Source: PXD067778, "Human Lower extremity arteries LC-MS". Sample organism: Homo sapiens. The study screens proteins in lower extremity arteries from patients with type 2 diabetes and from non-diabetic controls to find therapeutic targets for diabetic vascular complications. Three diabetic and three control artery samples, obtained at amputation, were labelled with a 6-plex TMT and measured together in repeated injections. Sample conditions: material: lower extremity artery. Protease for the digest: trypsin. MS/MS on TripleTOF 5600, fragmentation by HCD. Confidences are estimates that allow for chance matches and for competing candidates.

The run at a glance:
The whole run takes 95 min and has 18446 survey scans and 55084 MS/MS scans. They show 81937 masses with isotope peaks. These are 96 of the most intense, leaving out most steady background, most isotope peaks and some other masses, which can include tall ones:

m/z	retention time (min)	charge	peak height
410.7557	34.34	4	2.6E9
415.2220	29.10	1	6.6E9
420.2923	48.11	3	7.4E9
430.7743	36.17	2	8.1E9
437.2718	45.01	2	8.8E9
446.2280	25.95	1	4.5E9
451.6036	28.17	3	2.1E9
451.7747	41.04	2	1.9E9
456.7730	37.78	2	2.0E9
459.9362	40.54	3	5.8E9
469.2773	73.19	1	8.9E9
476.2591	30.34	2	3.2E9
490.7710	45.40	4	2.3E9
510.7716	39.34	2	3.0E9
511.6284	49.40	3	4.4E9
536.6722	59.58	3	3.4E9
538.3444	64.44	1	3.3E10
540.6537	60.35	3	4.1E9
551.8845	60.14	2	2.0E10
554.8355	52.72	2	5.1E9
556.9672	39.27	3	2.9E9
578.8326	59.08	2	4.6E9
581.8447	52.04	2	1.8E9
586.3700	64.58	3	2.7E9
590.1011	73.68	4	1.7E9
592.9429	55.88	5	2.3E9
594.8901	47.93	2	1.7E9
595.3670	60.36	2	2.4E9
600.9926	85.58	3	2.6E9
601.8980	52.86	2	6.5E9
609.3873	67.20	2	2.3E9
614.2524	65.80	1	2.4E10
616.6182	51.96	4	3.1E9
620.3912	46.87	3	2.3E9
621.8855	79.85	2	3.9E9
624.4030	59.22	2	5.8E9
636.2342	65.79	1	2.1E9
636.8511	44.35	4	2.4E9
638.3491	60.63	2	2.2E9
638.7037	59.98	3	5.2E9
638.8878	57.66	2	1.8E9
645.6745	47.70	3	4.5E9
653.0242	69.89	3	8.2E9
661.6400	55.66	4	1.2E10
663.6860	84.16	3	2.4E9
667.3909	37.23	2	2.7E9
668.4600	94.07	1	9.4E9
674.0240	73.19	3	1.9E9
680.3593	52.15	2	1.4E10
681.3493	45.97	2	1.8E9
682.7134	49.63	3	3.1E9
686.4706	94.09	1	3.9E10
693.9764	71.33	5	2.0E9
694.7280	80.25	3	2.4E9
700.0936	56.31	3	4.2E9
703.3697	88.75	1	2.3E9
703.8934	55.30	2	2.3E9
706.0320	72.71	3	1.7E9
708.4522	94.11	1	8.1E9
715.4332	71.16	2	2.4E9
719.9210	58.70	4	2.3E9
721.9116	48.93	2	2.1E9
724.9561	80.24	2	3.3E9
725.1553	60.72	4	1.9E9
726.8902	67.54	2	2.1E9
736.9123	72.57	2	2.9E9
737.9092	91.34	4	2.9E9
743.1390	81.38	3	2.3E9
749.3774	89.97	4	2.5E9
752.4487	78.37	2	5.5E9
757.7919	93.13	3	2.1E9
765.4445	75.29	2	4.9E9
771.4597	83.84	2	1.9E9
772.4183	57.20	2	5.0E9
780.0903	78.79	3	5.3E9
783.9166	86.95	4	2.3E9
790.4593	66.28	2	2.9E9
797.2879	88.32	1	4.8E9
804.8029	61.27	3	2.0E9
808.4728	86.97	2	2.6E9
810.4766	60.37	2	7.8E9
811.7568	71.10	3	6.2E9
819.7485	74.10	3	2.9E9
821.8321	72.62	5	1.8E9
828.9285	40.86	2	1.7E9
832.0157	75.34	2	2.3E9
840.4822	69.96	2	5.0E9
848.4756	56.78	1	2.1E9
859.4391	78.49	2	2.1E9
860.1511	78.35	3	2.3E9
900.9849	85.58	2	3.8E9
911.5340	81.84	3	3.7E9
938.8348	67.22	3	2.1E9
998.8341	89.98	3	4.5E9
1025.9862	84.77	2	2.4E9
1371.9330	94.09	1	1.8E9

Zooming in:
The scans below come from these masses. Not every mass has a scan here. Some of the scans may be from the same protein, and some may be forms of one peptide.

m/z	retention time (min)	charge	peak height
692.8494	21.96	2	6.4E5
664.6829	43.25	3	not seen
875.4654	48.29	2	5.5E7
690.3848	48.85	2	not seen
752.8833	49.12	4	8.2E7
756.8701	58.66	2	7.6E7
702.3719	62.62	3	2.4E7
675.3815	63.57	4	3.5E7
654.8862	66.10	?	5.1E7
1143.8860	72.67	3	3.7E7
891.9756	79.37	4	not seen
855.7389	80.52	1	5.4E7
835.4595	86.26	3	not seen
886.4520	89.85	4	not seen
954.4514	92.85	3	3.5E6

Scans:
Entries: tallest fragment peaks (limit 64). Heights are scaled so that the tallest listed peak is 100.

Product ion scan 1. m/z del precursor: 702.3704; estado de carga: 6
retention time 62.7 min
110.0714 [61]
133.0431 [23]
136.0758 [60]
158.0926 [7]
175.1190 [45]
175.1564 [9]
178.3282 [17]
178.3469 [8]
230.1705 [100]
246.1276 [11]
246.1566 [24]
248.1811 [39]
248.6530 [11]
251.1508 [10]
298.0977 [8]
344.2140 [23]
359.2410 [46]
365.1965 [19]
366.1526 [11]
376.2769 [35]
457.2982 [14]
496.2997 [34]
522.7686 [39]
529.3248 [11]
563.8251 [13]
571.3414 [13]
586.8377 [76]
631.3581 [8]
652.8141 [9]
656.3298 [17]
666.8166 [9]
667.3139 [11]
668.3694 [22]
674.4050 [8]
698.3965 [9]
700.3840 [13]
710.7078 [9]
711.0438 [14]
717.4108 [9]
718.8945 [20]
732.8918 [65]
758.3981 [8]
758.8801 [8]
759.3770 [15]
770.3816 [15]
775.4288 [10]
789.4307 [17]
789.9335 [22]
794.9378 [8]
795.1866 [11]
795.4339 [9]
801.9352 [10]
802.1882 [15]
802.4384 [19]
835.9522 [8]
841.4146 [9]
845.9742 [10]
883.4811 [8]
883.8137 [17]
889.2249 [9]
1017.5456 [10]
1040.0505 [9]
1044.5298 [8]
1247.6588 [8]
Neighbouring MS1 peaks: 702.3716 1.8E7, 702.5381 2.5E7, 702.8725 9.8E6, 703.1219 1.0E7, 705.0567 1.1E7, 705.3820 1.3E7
Candidate: [TMT6plex]-NLNEK[TMT6plex]DYELLC[Carbamidomethyl]LDGTRK[TMT6plex]PVEEYANC[Carbamidomethyl]HLAR via the M+1 peak
Estimated confidence: 0.99
Alternative assignments: none found
Protein: Serotransferrin (TF, P02787)
Ions assigned:
110.0714 [61] "imm(H)"
133.0431 [23] "imm(C(cam))"
136.0758 [60] "imm(Y)"
158.0926 [7] "y1-NH3"
175.1190 [45] "y1"
175.1564 [9] "?"
178.3282 [17] "?"
178.3469 [8] "?"
230.1705 [100] "cleaved tag"
246.1276 [11] "?"
246.1566 [24] "y2"
248.1811 [39] "?"
248.6530 [11] "y4^2"
251.1508 [10] "internal-HL"
298.0977 [8] "internal-C[Carbamidomethyl]H"
344.2140 [23] "b1"
359.2410 [46] "y3"
365.1965 [19] "?"
366.1526 [11] "?"
376.2769 [35] "?"
457.2982 [14] "b2"
496.2997 [34] "y4"
522.7686 [39] "?"
529.3248 [11] "b5^2"
563.8251 [13] "?"
571.3414 [13] "b3"
586.8377 [76] "b6^2"
631.3581 [8] "?"
652.8141 [9] "?"
656.3298 [17] "y5"
666.8166 [9] "?"
667.3139 [11] "?"
668.3694 [22] "b7^2"
674.4050 [8] "?"
698.3965 [9] "?"
700.3840 [13] "b4"
710.7078 [9] "y16^3"
711.0438 [14] "y16^3+i"
717.4108 [9] "?"
718.8945 [20] "?"
732.8918 [65] "b8^2"
758.3981 [8] "?"
758.8801 [8] "?"
759.3770 [15] "?"
770.3816 [15] "?"
775.4288 [10] "?"
789.4307 [17] "b9^2"
789.9335 [22] "b9^2+i"
794.9378 [8] "?"
795.1866 [11] "?"
795.4339 [9] "?"
801.9352 [10] "?"
802.1882 [15] "?"
802.4384 [19] "?"
835.9522 [8] "?"
841.4146 [9] "y7"
845.9742 [10] "b10^2"
883.4811 [8] "?"
883.8137 [17] "?"
889.2249 [9] "?"
1017.5456 [10] "?"
1040.0505 [9] "b13^2"
1044.5298 [8] "?"
1247.6588 [8] "?"

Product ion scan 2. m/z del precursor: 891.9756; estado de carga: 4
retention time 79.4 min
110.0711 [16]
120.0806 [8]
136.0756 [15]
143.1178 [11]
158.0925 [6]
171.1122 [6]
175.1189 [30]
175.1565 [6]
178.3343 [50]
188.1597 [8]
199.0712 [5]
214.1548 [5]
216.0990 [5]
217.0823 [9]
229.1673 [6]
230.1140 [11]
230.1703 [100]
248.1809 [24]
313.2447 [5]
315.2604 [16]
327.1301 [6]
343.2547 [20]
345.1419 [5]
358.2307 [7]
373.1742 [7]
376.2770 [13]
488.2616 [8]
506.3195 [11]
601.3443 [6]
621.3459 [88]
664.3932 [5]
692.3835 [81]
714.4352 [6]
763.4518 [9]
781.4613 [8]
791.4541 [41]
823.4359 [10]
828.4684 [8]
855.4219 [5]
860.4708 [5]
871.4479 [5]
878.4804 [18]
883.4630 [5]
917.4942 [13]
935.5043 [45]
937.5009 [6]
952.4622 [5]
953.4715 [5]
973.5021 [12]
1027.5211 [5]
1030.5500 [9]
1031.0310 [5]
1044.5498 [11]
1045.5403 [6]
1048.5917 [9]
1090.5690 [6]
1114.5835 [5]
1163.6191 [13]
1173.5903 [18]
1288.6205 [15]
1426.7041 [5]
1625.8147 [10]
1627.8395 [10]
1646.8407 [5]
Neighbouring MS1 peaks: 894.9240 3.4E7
Candidate: [TMT6plex]-IYDAVSGIDTQIIYHK[TMT6plex]DESENLLNQAR via the M+1 peak
Estimated confidence: 0.98
Alternative assignments: none found
Protein: Laminin subunit alpha-4 (LAMA4, Q16363)
Ions assigned:
110.0711 [16] "imm(H)"
120.0806 [8] "?"
136.0756 [15] "imm(Y)"
143.1178 [11] "internal-AV-CO"
158.0925 [6] "y1-NH3"
171.1122 [6] "internal-AV"
175.1189 [30] "y1"
175.1565 [6] "?"
178.3343 [50] "?"
188.1597 [8] "?"
199.0712 [5] "internal-DT-H2O"
214.1548 [5] "?"
216.0990 [5] "?"
217.0823 [9] "internal-DT"
229.1673 [6] "?"
230.1140 [11] "internal-TQ"
230.1703 [100] "cleaved tag"
248.1809 [24] "?"
313.2447 [5] "?"
315.2604 [16] "a1"
327.1301 [6] "internal-DTQ-H2O"
343.2547 [20] "b1"
345.1419 [5] "internal-DTQ"
358.2307 [7] "?"
373.1742 [7] "internal-DAVS"
376.2770 [13] "?"
488.2616 [8] "y4"
506.3195 [11] "b2"
601.3443 [6] "y5"
621.3459 [88] "b3"
664.3932 [5] "a4"
692.3835 [81] "b4"
714.4352 [6] "y6"
763.4518 [9] "?"
781.4613 [8] "?"
791.4541 [41] "b5"
823.4359 [10] "y12^2"
828.4684 [8] "y7"
855.4219 [5] "?"
860.4708 [5] "b6-H2O"
871.4479 [5] "?"
878.4804 [18] "b6"
883.4630 [5] "y13-NH3^2"
917.4942 [13] "b7-H2O"
935.5043 [45] "b7"
937.5009 [6] "?"
952.4622 [5] "?"
953.4715 [5] "?"
973.5021 [12] "y14^2"
1027.5211 [5] "y9-NH3"
1030.5500 [9] "?"
1031.0310 [5] "?"
1044.5498 [11] "y9"
1045.5403 [6] "?"
1048.5917 [9] "b8"
1090.5690 [6] "?"
1114.5835 [5] "?"
1163.6191 [13] "b9"
1173.5903 [18] "y10"
1288.6205 [15] "y11"
1426.7041 [5] "?"
1625.8147 [10] "?"
1627.8395 [10] "?"
1646.8407 [5] "?"

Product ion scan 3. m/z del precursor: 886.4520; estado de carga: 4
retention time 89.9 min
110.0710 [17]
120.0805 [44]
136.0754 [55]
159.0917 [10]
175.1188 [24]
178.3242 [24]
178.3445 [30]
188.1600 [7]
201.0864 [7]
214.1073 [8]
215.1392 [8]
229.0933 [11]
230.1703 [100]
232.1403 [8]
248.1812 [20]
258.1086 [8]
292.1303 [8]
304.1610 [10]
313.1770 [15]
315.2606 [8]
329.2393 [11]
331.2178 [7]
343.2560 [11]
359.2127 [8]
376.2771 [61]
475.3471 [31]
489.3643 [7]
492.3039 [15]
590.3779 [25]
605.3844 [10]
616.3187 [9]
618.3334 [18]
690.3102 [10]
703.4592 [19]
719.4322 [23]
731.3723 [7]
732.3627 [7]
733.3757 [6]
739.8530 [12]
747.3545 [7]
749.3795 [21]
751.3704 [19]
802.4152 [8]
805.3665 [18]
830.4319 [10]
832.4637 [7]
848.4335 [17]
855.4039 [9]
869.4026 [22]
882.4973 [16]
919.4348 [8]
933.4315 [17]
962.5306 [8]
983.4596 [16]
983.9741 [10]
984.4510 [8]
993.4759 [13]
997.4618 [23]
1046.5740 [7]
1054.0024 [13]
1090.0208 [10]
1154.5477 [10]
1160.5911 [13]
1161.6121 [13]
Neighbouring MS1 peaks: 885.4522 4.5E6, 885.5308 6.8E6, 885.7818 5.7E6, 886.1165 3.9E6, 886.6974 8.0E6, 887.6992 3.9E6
Candidate: [TMT6plex]-EQEMTEMRDVMQQQLAEYQELLDVK[TMT6plex]
Estimated confidence: 0.90
Alternative assignments: none found
Protein: Lamin-B2 (LMNB2, Q03252)
Ions assigned:
110.0710 [17] "?"
120.0805 [44] "?"
136.0754 [55] "imm(Y)"
159.0917 [10] "?"
175.1188 [24] "?"
178.3242 [24] "?"
178.3445 [30] "?"
188.1600 [7] "?"
201.0864 [7] "?"
214.1073 [8] "?"
215.1392 [8] "?"
229.0933 [11] "?"
230.1703 [100] "cleaved tag"
232.1403 [8] "?"
248.1812 [20] "?"
258.1086 [8] "?"
292.1303 [8] "?"
304.1610 [10] "?"
313.1770 [15] "?"
315.2606 [8] "?"
329.2393 [11] "?"
331.2178 [7] "a1"
343.2560 [11] "?"
359.2127 [8] "b1"
376.2771 [61] "y1"
475.3471 [31] "y2"
489.3643 [7] "?"
492.3039 [15] "?"
590.3779 [25] "y3"
605.3844 [10] "?"
616.3187 [9] "b3"
618.3334 [18] "?"
690.3102 [10] "b9^2"
703.4592 [19] "y4"
719.4322 [23] "?"
731.3723 [7] "?"
732.3627 [7] "?"
733.3757 [6] "?"
739.8530 [12] "b10^2"
747.3545 [7] "b4"
749.3795 [21] "?"
751.3704 [19] "?"
802.4152 [8] "?"
805.3665 [18] "b11^2"
830.4319 [10] "?"
832.4637 [7] "?"
848.4335 [17] "?"
855.4039 [9] "?"
869.4026 [22] "b12^2"
882.4973 [16] "?"
919.4348 [8] "?"
933.4315 [17] "b13^2"
962.5306 [8] "?"
983.4596 [16] "?"
983.9741 [10] "?"
984.4510 [8] "?"
993.4759 [13] "?"
997.4618 [23] "b14^2"
1046.5740 [7] "?"
1054.0024 [13] "b15^2"
1090.0208 [10] "?"
1154.5477 [10] "?"
1160.5911 [13] "?"
1161.6121 [13] "?"

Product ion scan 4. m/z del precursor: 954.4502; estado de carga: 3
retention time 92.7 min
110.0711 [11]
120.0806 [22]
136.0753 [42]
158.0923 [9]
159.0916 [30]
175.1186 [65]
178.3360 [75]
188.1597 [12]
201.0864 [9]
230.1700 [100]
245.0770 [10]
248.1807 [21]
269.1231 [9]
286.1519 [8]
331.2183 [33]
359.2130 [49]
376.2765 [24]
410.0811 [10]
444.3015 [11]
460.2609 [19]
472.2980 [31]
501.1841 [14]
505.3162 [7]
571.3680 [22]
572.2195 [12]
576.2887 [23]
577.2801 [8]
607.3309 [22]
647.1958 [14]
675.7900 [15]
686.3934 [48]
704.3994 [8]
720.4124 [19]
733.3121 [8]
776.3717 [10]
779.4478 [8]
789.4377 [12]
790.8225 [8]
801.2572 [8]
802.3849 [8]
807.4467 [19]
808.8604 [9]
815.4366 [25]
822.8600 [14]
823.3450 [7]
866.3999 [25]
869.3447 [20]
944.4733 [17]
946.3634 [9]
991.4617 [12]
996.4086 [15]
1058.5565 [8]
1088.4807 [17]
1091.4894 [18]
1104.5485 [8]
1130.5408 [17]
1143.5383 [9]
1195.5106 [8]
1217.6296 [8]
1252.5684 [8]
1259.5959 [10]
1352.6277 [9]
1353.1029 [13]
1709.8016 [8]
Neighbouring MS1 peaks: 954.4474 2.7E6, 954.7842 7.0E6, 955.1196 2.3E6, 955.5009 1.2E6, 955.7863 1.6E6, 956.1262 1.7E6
Candidate: [TMT6plex]-ELVDEEADEAYELLSQAESWQR with a sodium ion in place of a proton (+21.982 Da) (unlocalised)
Estimated confidence: 0.90
Alternative assignments: none found
Protein: Laminin subunit alpha-4 (LAMA4, Q16363)
Ions assigned:
110.0711 [11] "?"
120.0806 [22] "?"
136.0753 [42] "imm(Y)"
158.0923 [9] "y1-NH3"
159.0916 [30] "imm(W)"
175.1186 [65] "y1"
178.3360 [75] "?"
188.1597 [12] "?"
201.0864 [9] "internal-EA"
230.1700 [100] "cleaved tag"
245.0770 [10] "internal-DE"
248.1807 [21] "?"
269.1231 [9] "?"
286.1519 [8] "y2-NH3"
331.2183 [33] "a1"
359.2130 [49] "b1"
376.2765 [24] "?"
410.0811 [10] "?"
444.3015 [11] "a2"
460.2609 [19] "?"
472.2980 [31] "b2"
501.1841 [14] "?"
505.3162 [7] "?"
571.3680 [22] "b3"
572.2195 [12] "?"
576.2887 [23] "y4"
577.2801 [8] "?"
607.3309 [22] "?"
647.1958 [14] "?"
675.7900 [15] "?"
686.3934 [48] "b4"
704.3994 [8] "?"
720.4124 [19] "?"
733.3121 [8] "?"
776.3717 [10] "y6"
779.4478 [8] "?"
789.4377 [12] "?"
790.8225 [8] "?"
801.2572 [8] "?"
802.3849 [8] "?"
807.4467 [19] "?"
808.8604 [9] "?"
815.4366 [25] "b5"
822.8600 [14] "?"
823.3450 [7] "?"
866.3999 [25] "y14^2"
869.3447 [20] "?"
944.4733 [17] "b6"
946.3634 [9] "?"
991.4617 [12] "y8"
996.4086 [15] "?"
1058.5565 [8] "?"
1088.4807 [17] "y18^2"
1091.4894 [18] "?"
1104.5485 [8] "y9"
1130.5408 [17] "b8"
1143.5383 [9] "?"
1195.5106 [8] "y20^2"
1217.6296 [8] "y10"
1252.5684 [8] "?"
1259.5959 [10] "b9"
1352.6277 [9] "?"
1353.1029 [13] "?"
1709.8016 [8] "?"

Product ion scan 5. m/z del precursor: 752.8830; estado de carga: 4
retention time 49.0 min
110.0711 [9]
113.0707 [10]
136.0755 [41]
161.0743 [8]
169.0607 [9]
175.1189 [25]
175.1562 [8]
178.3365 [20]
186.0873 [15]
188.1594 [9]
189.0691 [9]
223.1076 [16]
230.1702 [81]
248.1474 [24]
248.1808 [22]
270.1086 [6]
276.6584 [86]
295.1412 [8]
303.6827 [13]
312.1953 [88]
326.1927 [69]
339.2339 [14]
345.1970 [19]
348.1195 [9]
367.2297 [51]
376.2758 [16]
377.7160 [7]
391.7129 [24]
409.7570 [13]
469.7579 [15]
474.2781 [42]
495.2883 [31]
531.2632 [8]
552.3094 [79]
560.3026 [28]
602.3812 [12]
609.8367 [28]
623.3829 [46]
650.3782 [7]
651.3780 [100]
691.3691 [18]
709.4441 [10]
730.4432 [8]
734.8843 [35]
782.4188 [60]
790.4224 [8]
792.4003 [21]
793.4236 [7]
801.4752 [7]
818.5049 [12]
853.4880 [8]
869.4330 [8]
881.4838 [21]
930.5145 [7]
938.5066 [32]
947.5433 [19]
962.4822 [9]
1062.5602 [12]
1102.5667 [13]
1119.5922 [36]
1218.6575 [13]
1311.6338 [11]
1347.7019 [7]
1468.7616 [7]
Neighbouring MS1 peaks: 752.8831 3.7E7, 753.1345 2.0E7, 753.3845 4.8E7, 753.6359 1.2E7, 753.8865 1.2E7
Candidate: no reliable match

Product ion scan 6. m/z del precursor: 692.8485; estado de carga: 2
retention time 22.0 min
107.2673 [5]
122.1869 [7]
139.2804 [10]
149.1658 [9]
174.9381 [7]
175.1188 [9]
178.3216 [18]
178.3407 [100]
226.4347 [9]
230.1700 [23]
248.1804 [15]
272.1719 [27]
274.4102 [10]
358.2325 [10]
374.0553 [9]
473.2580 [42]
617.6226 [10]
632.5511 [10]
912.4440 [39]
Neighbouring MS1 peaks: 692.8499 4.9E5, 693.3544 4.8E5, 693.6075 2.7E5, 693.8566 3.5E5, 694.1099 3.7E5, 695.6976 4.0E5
Candidate: [TMT6plex]-QDPPETSEPR
Estimated confidence: 0.90
Alternative assignments: none found
Protein: Laminin subunit alpha-4 (LAMA4, Q16363)
Ions assigned:
107.2673 [5] "?"
122.1869 [7] "?"
139.2804 [10] "?"
149.1658 [9] "?"
174.9381 [7] "?"
175.1188 [9] "y1"
178.3216 [18] "?"
178.3407 [100] "?"
226.4347 [9] "?"
230.1700 [23] "cleaved tag"
248.1804 [15] "?"
272.1719 [27] "y2"
274.4102 [10] "?"
358.2325 [10] "b1"
374.0553 [9] "?"
473.2580 [42] "b2"
617.6226 [10] "?"
632.5511 [10] "?"
912.4440 [39] "y8"

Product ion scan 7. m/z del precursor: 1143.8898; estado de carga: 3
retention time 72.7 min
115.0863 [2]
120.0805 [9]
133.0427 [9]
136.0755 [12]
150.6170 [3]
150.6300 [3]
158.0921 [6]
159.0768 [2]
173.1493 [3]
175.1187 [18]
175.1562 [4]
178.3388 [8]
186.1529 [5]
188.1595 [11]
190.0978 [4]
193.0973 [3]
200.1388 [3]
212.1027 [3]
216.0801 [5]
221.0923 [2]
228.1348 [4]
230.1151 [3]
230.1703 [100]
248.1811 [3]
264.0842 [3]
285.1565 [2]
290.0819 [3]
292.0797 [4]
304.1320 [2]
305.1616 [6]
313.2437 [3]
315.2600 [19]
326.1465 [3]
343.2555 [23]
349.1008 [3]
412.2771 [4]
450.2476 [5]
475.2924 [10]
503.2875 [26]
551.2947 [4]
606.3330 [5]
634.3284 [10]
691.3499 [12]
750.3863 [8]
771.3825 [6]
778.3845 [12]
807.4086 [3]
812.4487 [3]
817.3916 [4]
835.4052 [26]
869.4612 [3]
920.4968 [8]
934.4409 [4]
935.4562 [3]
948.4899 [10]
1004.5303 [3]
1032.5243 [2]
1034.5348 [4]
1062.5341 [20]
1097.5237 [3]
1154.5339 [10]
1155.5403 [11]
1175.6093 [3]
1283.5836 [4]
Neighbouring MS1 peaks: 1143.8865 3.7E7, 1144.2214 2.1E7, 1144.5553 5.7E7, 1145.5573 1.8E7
Candidate: [TMT6plex]-LC[Carbamidomethyl]MGSGLNLC[Carbamidomethyl]EPNNK[TMT6plex]EGYYGYTGAFR
Estimated confidence: 0.99
Alternative assignments: none found
Protein: Serotransferrin (TF, P02787)
Ions assigned:
115.0863 [2] "?"
120.0805 [9] "imm(F)"
133.0427 [9] "imm(C(cam))"
136.0755 [12] "imm(Y)"
150.6170 [3] "?"
150.6300 [3] "?"
158.0921 [6] "y1-NH3"
159.0768 [2] "internal-TG"
173.1493 [3] "?"
175.1187 [18] "y1"
175.1562 [4] "?"
178.3388 [8] "?"
186.1529 [5] "?"
188.1595 [11] "?"
190.0978 [4] "?"
193.0973 [3] "internal-GY-CO"
200.1388 [3] "internal-LN-CO"
212.1027 [3] "internal-PN"
216.0801 [5] "?"
221.0923 [2] "internal-GY"
228.1348 [4] "internal-LN"
230.1151 [3] "internal-TGA"
230.1703 [100] "cleaved tag"
248.1811 [3] "?"
264.0842 [3] "internal-C[Carbamidomethyl]M-CO"
285.1565 [2] "internal-GLN"
290.0819 [3] "internal-C[Carbamidomethyl]E"
292.0797 [4] "internal-C[Carbamidomethyl]M"
304.1320 [2] "?"
305.1616 [6] "y2-NH3"
313.2437 [3] "?"
315.2600 [19] "a1"
326.1465 [3] "internal-PNN"
343.2555 [23] "b1"
349.1008 [3] "internal-C[Carbamidomethyl]MG"
412.2771 [4] "?"
450.2476 [5] "y4"
475.2924 [10] "a2"
503.2875 [26] "b2"
551.2947 [4] "y5"
606.3330 [5] "a3"
634.3284 [10] "b3"
691.3499 [12] "b4"
750.3863 [8] "a5"
771.3825 [6] "y7"
778.3845 [12] "b5"
807.4086 [3] "a6"
812.4487 [3] "internal-PNNK[TMT6plex]E"
817.3916 [4] "b6-H2O"
835.4052 [26] "b6"
869.4612 [3] "?"
920.4968 [8] "a7"
934.4409 [4] "y8"
935.4562 [3] "?"
948.4899 [10] "b7"
1004.5303 [3] "?"
1032.5243 [2] "?"
1034.5348 [4] "a8"
1062.5341 [20] "b8"
1097.5237 [3] "?"
1154.5339 [10] "y10"
1155.5403 [11] "y10+i"
1175.6093 [3] "b9"
1283.5836 [4] "y11"

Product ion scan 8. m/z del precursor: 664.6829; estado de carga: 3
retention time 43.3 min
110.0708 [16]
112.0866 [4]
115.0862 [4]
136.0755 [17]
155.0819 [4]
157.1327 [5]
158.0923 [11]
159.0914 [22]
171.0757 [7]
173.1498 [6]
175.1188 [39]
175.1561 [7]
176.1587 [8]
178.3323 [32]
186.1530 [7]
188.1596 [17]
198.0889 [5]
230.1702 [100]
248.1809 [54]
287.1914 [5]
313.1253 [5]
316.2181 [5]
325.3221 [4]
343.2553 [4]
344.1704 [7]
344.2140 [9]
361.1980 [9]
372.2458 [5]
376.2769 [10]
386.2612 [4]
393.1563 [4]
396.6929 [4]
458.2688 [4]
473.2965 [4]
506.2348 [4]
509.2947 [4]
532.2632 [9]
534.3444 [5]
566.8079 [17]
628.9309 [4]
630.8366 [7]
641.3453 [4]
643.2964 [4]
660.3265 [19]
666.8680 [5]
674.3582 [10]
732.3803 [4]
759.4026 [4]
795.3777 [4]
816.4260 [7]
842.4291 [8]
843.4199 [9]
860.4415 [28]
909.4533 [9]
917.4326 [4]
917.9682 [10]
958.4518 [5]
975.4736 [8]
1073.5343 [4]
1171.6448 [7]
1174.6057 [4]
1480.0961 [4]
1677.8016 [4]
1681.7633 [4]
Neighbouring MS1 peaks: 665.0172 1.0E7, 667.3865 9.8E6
Candidate: [TMT6plex]-NNSDK[TMT6plex]DQSLGNWR
Estimated confidence: 0.99
Alternative assignments: none found
Protein: Lamin-B2 (LMNB2, Q03252)
Ions assigned:
110.0708 [16] "?"
112.0866 [4] "imm(R-NH3)"
115.0862 [4] "?"
136.0755 [17] "?"
155.0819 [4] "?"
157.1327 [5] "?"
158.0923 [11] "y1-NH3"
159.0914 [22] "imm(W)"
171.0757 [7] "?"
173.1498 [6] "?"
175.1188 [39] "y1"
175.1561 [7] "?"
176.1587 [8] "?"
178.3323 [32] "?"
186.1530 [7] "?"
188.1596 [17] "?"
198.0889 [5] "?"
230.1702 [100] "cleaved tag"
248.1809 [54] "?"
287.1914 [5] "?"
313.1253 [5] "?"
316.2181 [5] "a1"
325.3221 [4] "?"
343.2553 [4] "?"
344.1704 [7] "y2-NH3"
344.2140 [9] "b1"
361.1980 [9] "y2"
372.2458 [5] "?"
376.2769 [10] "?"
386.2612 [4] "?"
393.1563 [4] "?"
396.6929 [4] "?"
458.2688 [4] "?"
473.2965 [4] "?"
506.2348 [4] "?"
509.2947 [4] "b5^2"
532.2632 [9] "y4"
534.3444 [5] "?"
566.8079 [17] "b6^2"
628.9309 [4] "?"
630.8366 [7] "b7^2"
641.3453 [4] "?"
643.2964 [4] "b4-NH3"
660.3265 [19] "b4"
666.8680 [5] "y9^2"
674.3582 [10] "b8^2"
732.3803 [4] "y6"
759.4026 [4] "b10^2"
795.3777 [4] "?"
816.4260 [7] "b11^2"
842.4291 [8] "y7-H2O"
843.4199 [9] "y7-NH3"
860.4415 [28] "y7"
909.4533 [9] "b12^2"
917.4326 [4] "?"
917.9682 [10] "?"
958.4518 [5] "y8-NH3"
975.4736 [8] "y8"
1073.5343 [4] "?"
1171.6448 [7] "?"
1174.6057 [4] "?"
1480.0961 [4] "?"
1677.8016 [4] "?"
1681.7633 [4] "?"

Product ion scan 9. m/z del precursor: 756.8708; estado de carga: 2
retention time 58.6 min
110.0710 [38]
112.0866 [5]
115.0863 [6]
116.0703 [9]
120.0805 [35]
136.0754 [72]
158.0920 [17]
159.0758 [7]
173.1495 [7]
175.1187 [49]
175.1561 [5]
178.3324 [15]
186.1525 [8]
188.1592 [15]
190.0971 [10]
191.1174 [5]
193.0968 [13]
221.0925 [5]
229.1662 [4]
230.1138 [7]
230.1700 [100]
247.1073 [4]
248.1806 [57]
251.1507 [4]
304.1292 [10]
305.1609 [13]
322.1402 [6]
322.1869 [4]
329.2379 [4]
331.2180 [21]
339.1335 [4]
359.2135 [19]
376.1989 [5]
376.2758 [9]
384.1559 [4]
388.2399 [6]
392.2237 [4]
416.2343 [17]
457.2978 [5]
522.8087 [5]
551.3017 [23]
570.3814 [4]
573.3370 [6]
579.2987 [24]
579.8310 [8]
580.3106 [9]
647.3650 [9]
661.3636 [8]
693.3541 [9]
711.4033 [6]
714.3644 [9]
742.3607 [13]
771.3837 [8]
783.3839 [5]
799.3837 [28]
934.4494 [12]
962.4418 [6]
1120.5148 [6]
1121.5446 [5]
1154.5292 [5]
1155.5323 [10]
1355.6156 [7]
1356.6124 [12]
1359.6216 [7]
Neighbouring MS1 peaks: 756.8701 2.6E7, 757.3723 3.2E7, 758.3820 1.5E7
Against scan 7, this peptide measures about 1916.92 Da lighter. Recurring here: scan 7's y1, y5, y7, y8 and y10.
Candidate: [TMT6plex]-EGYYGYTGAFR
Estimated confidence: 0.99
Alternative assignments: none found
Protein: Serotransferrin (TF, P02787)
Ions assigned:
110.0710 [38] "?"
112.0866 [5] "imm(R-NH3)"
115.0863 [6] "?"
116.0703 [9] "?"
120.0805 [35] "imm(F)"
136.0754 [72] "imm(Y)"
158.0920 [17] "y1-NH3"
159.0758 [7] "internal-TG"
173.1495 [7] "?"
175.1187 [49] "y1"
175.1561 [5] "?"
178.3324 [15] "?"
186.1525 [8] "?"
188.1592 [15] "?"
190.0971 [10] "?"
191.1174 [5] "?"
193.0968 [13] "internal-GY-CO"
221.0925 [5] "internal-GY"
229.1662 [4] "?"
230.1138 [7] "internal-TGA"
230.1700 [100] "cleaved tag"
247.1073 [4] "?"
248.1806 [57] "?"
251.1507 [4] "?"
304.1292 [10] "internal-GYT-H2O"
305.1609 [13] "y2-NH3"
322.1402 [6] "internal-GYT"
322.1869 [4] "y2"
329.2379 [4] "?"
331.2180 [21] "a1"
339.1335 [4] "?"
359.2135 [19] "b1"
376.1989 [5] "y3-NH3"
376.2758 [9] "?"
384.1559 [4] "internal-GYY"
388.2399 [6] "a2"
392.2237 [4] "?"
416.2343 [17] "b2"
457.2978 [5] "?"
522.8087 [5] "?"
551.3017 [23] "y5"
570.3814 [4] "?"
573.3370 [6] "?"
579.2987 [24] "b3"
579.8310 [8] "?"
580.3106 [9] "?"
647.3650 [9] "?"
661.3636 [8] "?"
693.3541 [9] "?"
711.4033 [6] "?"
714.3644 [9] "y6"
742.3607 [13] "b4"
771.3837 [8] "y7"
783.3839 [5] "?"
799.3837 [28] "b5"
934.4494 [12] "y8"
962.4418 [6] "b6"
1120.5148 [6] "b8"
1121.5446 [5] "?"
1154.5292 [5] "y10"
1155.5323 [10] "?"
1355.6156 [7] "?"
1356.6124 [12] "?"
1359.6216 [7] "?"

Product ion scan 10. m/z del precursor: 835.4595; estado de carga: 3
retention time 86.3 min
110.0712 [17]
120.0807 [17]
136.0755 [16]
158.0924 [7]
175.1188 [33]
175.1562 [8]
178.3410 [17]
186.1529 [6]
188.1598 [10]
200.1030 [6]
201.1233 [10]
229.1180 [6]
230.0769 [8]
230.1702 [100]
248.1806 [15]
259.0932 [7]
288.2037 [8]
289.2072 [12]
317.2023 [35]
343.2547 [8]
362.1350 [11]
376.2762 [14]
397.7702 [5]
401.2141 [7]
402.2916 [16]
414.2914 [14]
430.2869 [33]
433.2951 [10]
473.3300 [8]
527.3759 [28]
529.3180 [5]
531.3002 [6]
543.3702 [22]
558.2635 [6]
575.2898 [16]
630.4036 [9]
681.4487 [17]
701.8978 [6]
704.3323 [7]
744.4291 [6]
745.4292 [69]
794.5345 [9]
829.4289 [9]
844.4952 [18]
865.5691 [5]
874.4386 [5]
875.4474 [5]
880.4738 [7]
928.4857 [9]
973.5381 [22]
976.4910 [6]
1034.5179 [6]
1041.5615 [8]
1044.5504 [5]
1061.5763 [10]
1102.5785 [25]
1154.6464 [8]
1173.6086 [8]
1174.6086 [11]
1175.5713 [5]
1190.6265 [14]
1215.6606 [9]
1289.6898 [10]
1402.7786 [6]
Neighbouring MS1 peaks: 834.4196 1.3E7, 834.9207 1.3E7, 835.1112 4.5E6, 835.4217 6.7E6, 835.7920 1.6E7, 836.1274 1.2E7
Candidate: [TMT6plex]-SLLSDVEELVEK[TMT6plex]ENQASR
Estimated confidence: 0.99
Alternative assignments: none found
Protein: Laminin subunit alpha-4 (LAMA4, Q16363)
Ions assigned:
110.0712 [17] "?"
120.0807 [17] "?"
136.0755 [16] "?"
158.0924 [7] "y1-NH3"
175.1188 [33] "y1"
175.1562 [8] "?"
178.3410 [17] "?"
186.1529 [6] "?"
188.1598 [10] "?"
200.1030 [6] "internal-QA"
201.1233 [10] "internal-LS"
229.1180 [6] "internal-VE"
230.0769 [8] "?"
230.1702 [100] "cleaved tag"
248.1806 [15] "?"
259.0932 [7] "internal-EE"
288.2037 [8] "?"
289.2072 [12] "a1"
317.2023 [35] "b1"
343.2547 [8] "?"
362.1350 [11] "?"
376.2762 [14] "?"
397.7702 [5] "?"
401.2141 [7] "?"
402.2916 [16] "a2"
414.2914 [14] "?"
430.2869 [33] "b2"
433.2951 [10] "?"
473.3300 [8] "?"
527.3759 [28] "?"
529.3180 [5] "?"
531.3002 [6] "y7^2"
543.3702 [22] "b3"
558.2635 [6] "y5-NH3"
575.2898 [16] "y5"
630.4036 [9] "b4"
681.4487 [17] "?"
701.8978 [6] "y10^2"
704.3323 [7] "y6"
744.4291 [6] "?"
745.4292 [69] "b5"
794.5345 [9] "?"
829.4289 [9] "?"
844.4952 [18] "b6"
865.5691 [5] "?"
874.4386 [5] "?"
875.4474 [5] "?"
880.4738 [7] "y13^2"
928.4857 [9] "?"
973.5381 [22] "b7"
976.4910 [6] "?"
1034.5179 [6] "?"
1041.5615 [8] "?"
1044.5504 [5] "y7-NH3"
1061.5763 [10] "y7"
1102.5785 [25] "b8"
1154.6464 [8] "?"
1173.6086 [8] "y8-NH3"
1174.6086 [11] "y8-NH3+i"
1175.5713 [5] "?"
1190.6265 [14] "y8"
1215.6606 [9] "b9"
1289.6898 [10] "y9"
1402.7786 [6] "y10"

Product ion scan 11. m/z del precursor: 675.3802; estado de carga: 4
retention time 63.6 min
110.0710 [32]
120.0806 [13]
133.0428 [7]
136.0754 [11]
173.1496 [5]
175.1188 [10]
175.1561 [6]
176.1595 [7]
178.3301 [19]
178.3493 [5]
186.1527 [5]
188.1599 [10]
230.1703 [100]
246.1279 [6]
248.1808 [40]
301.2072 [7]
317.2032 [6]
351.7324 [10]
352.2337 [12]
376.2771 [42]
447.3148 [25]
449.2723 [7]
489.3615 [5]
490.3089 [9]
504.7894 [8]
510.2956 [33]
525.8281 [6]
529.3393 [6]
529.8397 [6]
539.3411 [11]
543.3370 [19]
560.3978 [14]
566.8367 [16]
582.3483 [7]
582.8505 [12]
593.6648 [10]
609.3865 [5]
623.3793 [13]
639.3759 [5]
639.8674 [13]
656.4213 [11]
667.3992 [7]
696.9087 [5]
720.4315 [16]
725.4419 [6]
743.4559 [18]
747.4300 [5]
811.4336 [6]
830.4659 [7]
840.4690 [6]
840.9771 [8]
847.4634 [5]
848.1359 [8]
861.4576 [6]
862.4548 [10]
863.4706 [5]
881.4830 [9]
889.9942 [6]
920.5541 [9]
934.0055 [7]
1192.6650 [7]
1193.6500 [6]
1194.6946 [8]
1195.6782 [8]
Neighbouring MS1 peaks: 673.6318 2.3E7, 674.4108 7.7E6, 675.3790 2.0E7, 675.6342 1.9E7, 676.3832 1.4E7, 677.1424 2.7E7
Candidate: [TMT6plex]-SETK[TMT6plex]DLLFRDDTVC[Carbamidomethyl]LAK[TMT6plex]
Estimated confidence: 0.99
Alternative assignments: none found
Protein: Serotransferrin (TF, P02787)
Ions assigned:
110.0710 [32] "?"
120.0806 [13] "imm(F)"
133.0428 [7] "imm(C(cam))"
136.0754 [11] "?"
173.1496 [5] "?"
175.1188 [10] "?"
175.1561 [6] "?"
176.1595 [7] "?"
178.3301 [19] "?"
178.3493 [5] "?"
186.1527 [5] "?"
188.1599 [10] "?"
230.1703 [100] "cleaved tag"
246.1279 [6] "?"
248.1808 [40] "?"
301.2072 [7] "?"
317.2032 [6] "b1"
351.7324 [10] "?"
352.2337 [12] "?"
376.2771 [42] "y1"
447.3148 [25] "y2"
449.2723 [7] "?"
489.3615 [5] "?"
490.3089 [9] "?"
504.7894 [8] "?"
510.2956 [33] "b5^2"
525.8281 [6] "?"
529.3393 [6] "?"
529.8397 [6] "?"
539.3411 [11] "?"
543.3370 [19] "?"
560.3978 [14] "y3"
566.8367 [16] "b6^2"
582.3483 [7] "?"
582.8505 [12] "?"
593.6648 [10] "b11^3"
609.3865 [5] "?"
623.3793 [13] "b7^2"
639.3759 [5] "?"
639.8674 [13] "?"
656.4213 [11] "?"
667.3992 [7] "?"
696.9087 [5] "b8^2"
720.4315 [16] "y4"
725.4419 [6] "?"
743.4559 [18] "?"
747.4300 [5] "?"
811.4336 [6] "?"
830.4659 [7] "?"
840.4690 [6] "y12^2"
840.9771 [8] "y12^2+i"
847.4634 [5] "?"
848.1359 [8] "?"
861.4576 [6] "?"
862.4548 [10] "?"
863.4706 [5] "?"
881.4830 [9] "b11-NH3^2"
889.9942 [6] "b11^2"
920.5541 [9] "y6"
934.0055 [7] "?"
1192.6650 [7] "?"
1193.6500 [6] "?"
1194.6946 [8] "?"
1195.6782 [8] "?"

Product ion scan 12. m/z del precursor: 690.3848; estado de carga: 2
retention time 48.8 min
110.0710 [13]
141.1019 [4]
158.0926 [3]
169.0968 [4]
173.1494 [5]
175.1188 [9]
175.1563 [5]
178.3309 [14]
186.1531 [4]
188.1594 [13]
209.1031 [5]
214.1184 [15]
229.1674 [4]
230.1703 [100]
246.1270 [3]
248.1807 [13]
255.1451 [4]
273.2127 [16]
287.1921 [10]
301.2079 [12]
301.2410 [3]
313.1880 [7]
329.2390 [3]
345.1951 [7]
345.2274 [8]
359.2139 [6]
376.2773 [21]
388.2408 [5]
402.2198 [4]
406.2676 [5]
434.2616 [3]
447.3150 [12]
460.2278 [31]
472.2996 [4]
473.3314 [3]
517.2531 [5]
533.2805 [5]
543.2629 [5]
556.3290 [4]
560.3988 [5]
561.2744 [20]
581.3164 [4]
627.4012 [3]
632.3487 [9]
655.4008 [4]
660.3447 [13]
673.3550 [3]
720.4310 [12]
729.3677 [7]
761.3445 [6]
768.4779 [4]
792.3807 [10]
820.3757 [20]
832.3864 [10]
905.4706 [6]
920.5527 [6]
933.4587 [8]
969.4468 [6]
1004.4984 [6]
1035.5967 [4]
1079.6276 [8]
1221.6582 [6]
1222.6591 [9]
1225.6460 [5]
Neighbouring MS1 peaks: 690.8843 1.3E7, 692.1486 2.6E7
Relative to scan 11, the neutral mass is about 1318.74 Da lighter. Recurring here: that scan's y1, y2, y3, y4 and y6.
Candidate: [TMT6plex]-DDTVC[Carbamidomethyl]LAK[TMT6plex]
Estimated confidence: 0.99
Alternative assignments: none found
Protein: Serotransferrin (TF, P02787)
Ions assigned:
110.0710 [13] "?"
141.1019 [4] "?"
158.0926 [3] "?"
169.0968 [4] "?"
173.1494 [5] "?"
175.1188 [9] "?"
175.1563 [5] "?"
178.3309 [14] "?"
186.1531 [4] "?"
188.1594 [13] "?"
209.1031 [5] "?"
214.1184 [15] "?"
229.1674 [4] "?"
230.1703 [100] "cleaved tag"
246.1270 [3] "?"
248.1807 [13] "?"
255.1451 [4] "?"
273.2127 [16] "?"
287.1921 [10] "?"
301.2079 [12] "?"
301.2410 [3] "?"
313.1880 [7] "?"
329.2390 [3] "?"
345.1951 [7] "b1"
345.2274 [8] "?"
359.2139 [6] "?"
376.2773 [21] "y1"
388.2408 [5] "?"
402.2198 [4] "?"
406.2676 [5] "?"
434.2616 [3] "?"
447.3150 [12] "y2"
460.2278 [31] "b2"
472.2996 [4] "?"
473.3314 [3] "?"
517.2531 [5] "?"
533.2805 [5] "a3"
543.2629 [5] "b3-H2O"
556.3290 [4] "?"
560.3988 [5] "y3"
561.2744 [20] "b3"
581.3164 [4] "?"
627.4012 [3] "?"
632.3487 [9] "a4"
655.4008 [4] "?"
660.3447 [13] "b4"
673.3550 [3] "?"
720.4310 [12] "y4"
729.3677 [7] "?"
761.3445 [6] "?"
768.4779 [4] "?"
792.3807 [10] "a5"
820.3757 [20] "b5"
832.3864 [10] "?"
905.4706 [6] "a6"
920.5527 [6] "y6"
933.4587 [8] "b6"
969.4468 [6] "?"
1004.4984 [6] "b7"
1035.5967 [4] "?"
1079.6276 [8] "?"
1221.6582 [6] "?"
1222.6591 [9] "?"
1225.6460 [5] "?"

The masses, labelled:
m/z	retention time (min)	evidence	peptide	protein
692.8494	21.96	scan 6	[TMT6plex]-QDPPETSEPR	LAMA4
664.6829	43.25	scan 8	[TMT6plex]-NNSDK[TMT6plex]DQSLGNWR	LMNB2
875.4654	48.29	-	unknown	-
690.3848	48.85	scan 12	[TMT6plex]-DDTVC[Carbamidomethyl]LAK[TMT6plex]	TF
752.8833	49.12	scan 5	unknown	-
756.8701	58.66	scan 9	[TMT6plex]-EGYYGYTGAFR	TF
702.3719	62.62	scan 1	[TMT6plex]-NLNEK[TMT6plex]DYELLC[Carbamidomethyl]LDGTRK[TMT6plex]PVEEYANC[Carbamidomethyl]HLAR via the M+1 peak	TF
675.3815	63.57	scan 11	[TMT6plex]-SETK[TMT6plex]DLLFRDDTVC[Carbamidomethyl]LAK[TMT6plex]	TF
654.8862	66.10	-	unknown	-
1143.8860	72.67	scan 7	[TMT6plex]-LC[Carbamidomethyl]MGSGLNLC[Carbamidomethyl]EPNNK[TMT6plex]EGYYGYTGAFR	TF
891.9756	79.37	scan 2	[TMT6plex]-IYDAVSGIDTQIIYHK[TMT6plex]DESENLLNQAR via the M+1 peak	LAMA4
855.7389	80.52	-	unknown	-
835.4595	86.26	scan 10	[TMT6plex]-SLLSDVEELVEK[TMT6plex]ENQASR	LAMA4
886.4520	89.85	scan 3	[TMT6plex]-EQEMTEMRDVMQQQLAEYQELLDVK[TMT6plex]	LMNB2
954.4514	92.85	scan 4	[TMT6plex]-ELVDEEADEAYELLSQAESWQR with a sodium ion in place of a proton (+21.982 Da) (unlocalised)	LAMA4

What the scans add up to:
- Scans 1, 7, 9, 11 and 12: 5 peptides of Serotransferrin (TF, P02787). These scans cover residues 516-541, 572-600 and 643-659 of its 698 residues.
- Scans 2, 4, 6 and 10: 4 peptides of Laminin subunit alpha-4 (LAMA4, Q16363). These scans cover residues 45-54, 348-365, 441-462 and 651-677 of its 1823 residues.
- Scans 3 and 8: 2 peptides of Lamin-B2 (LMNB2, Q03252). These scans cover residues 357-381 and 490-502 of its 620 residues.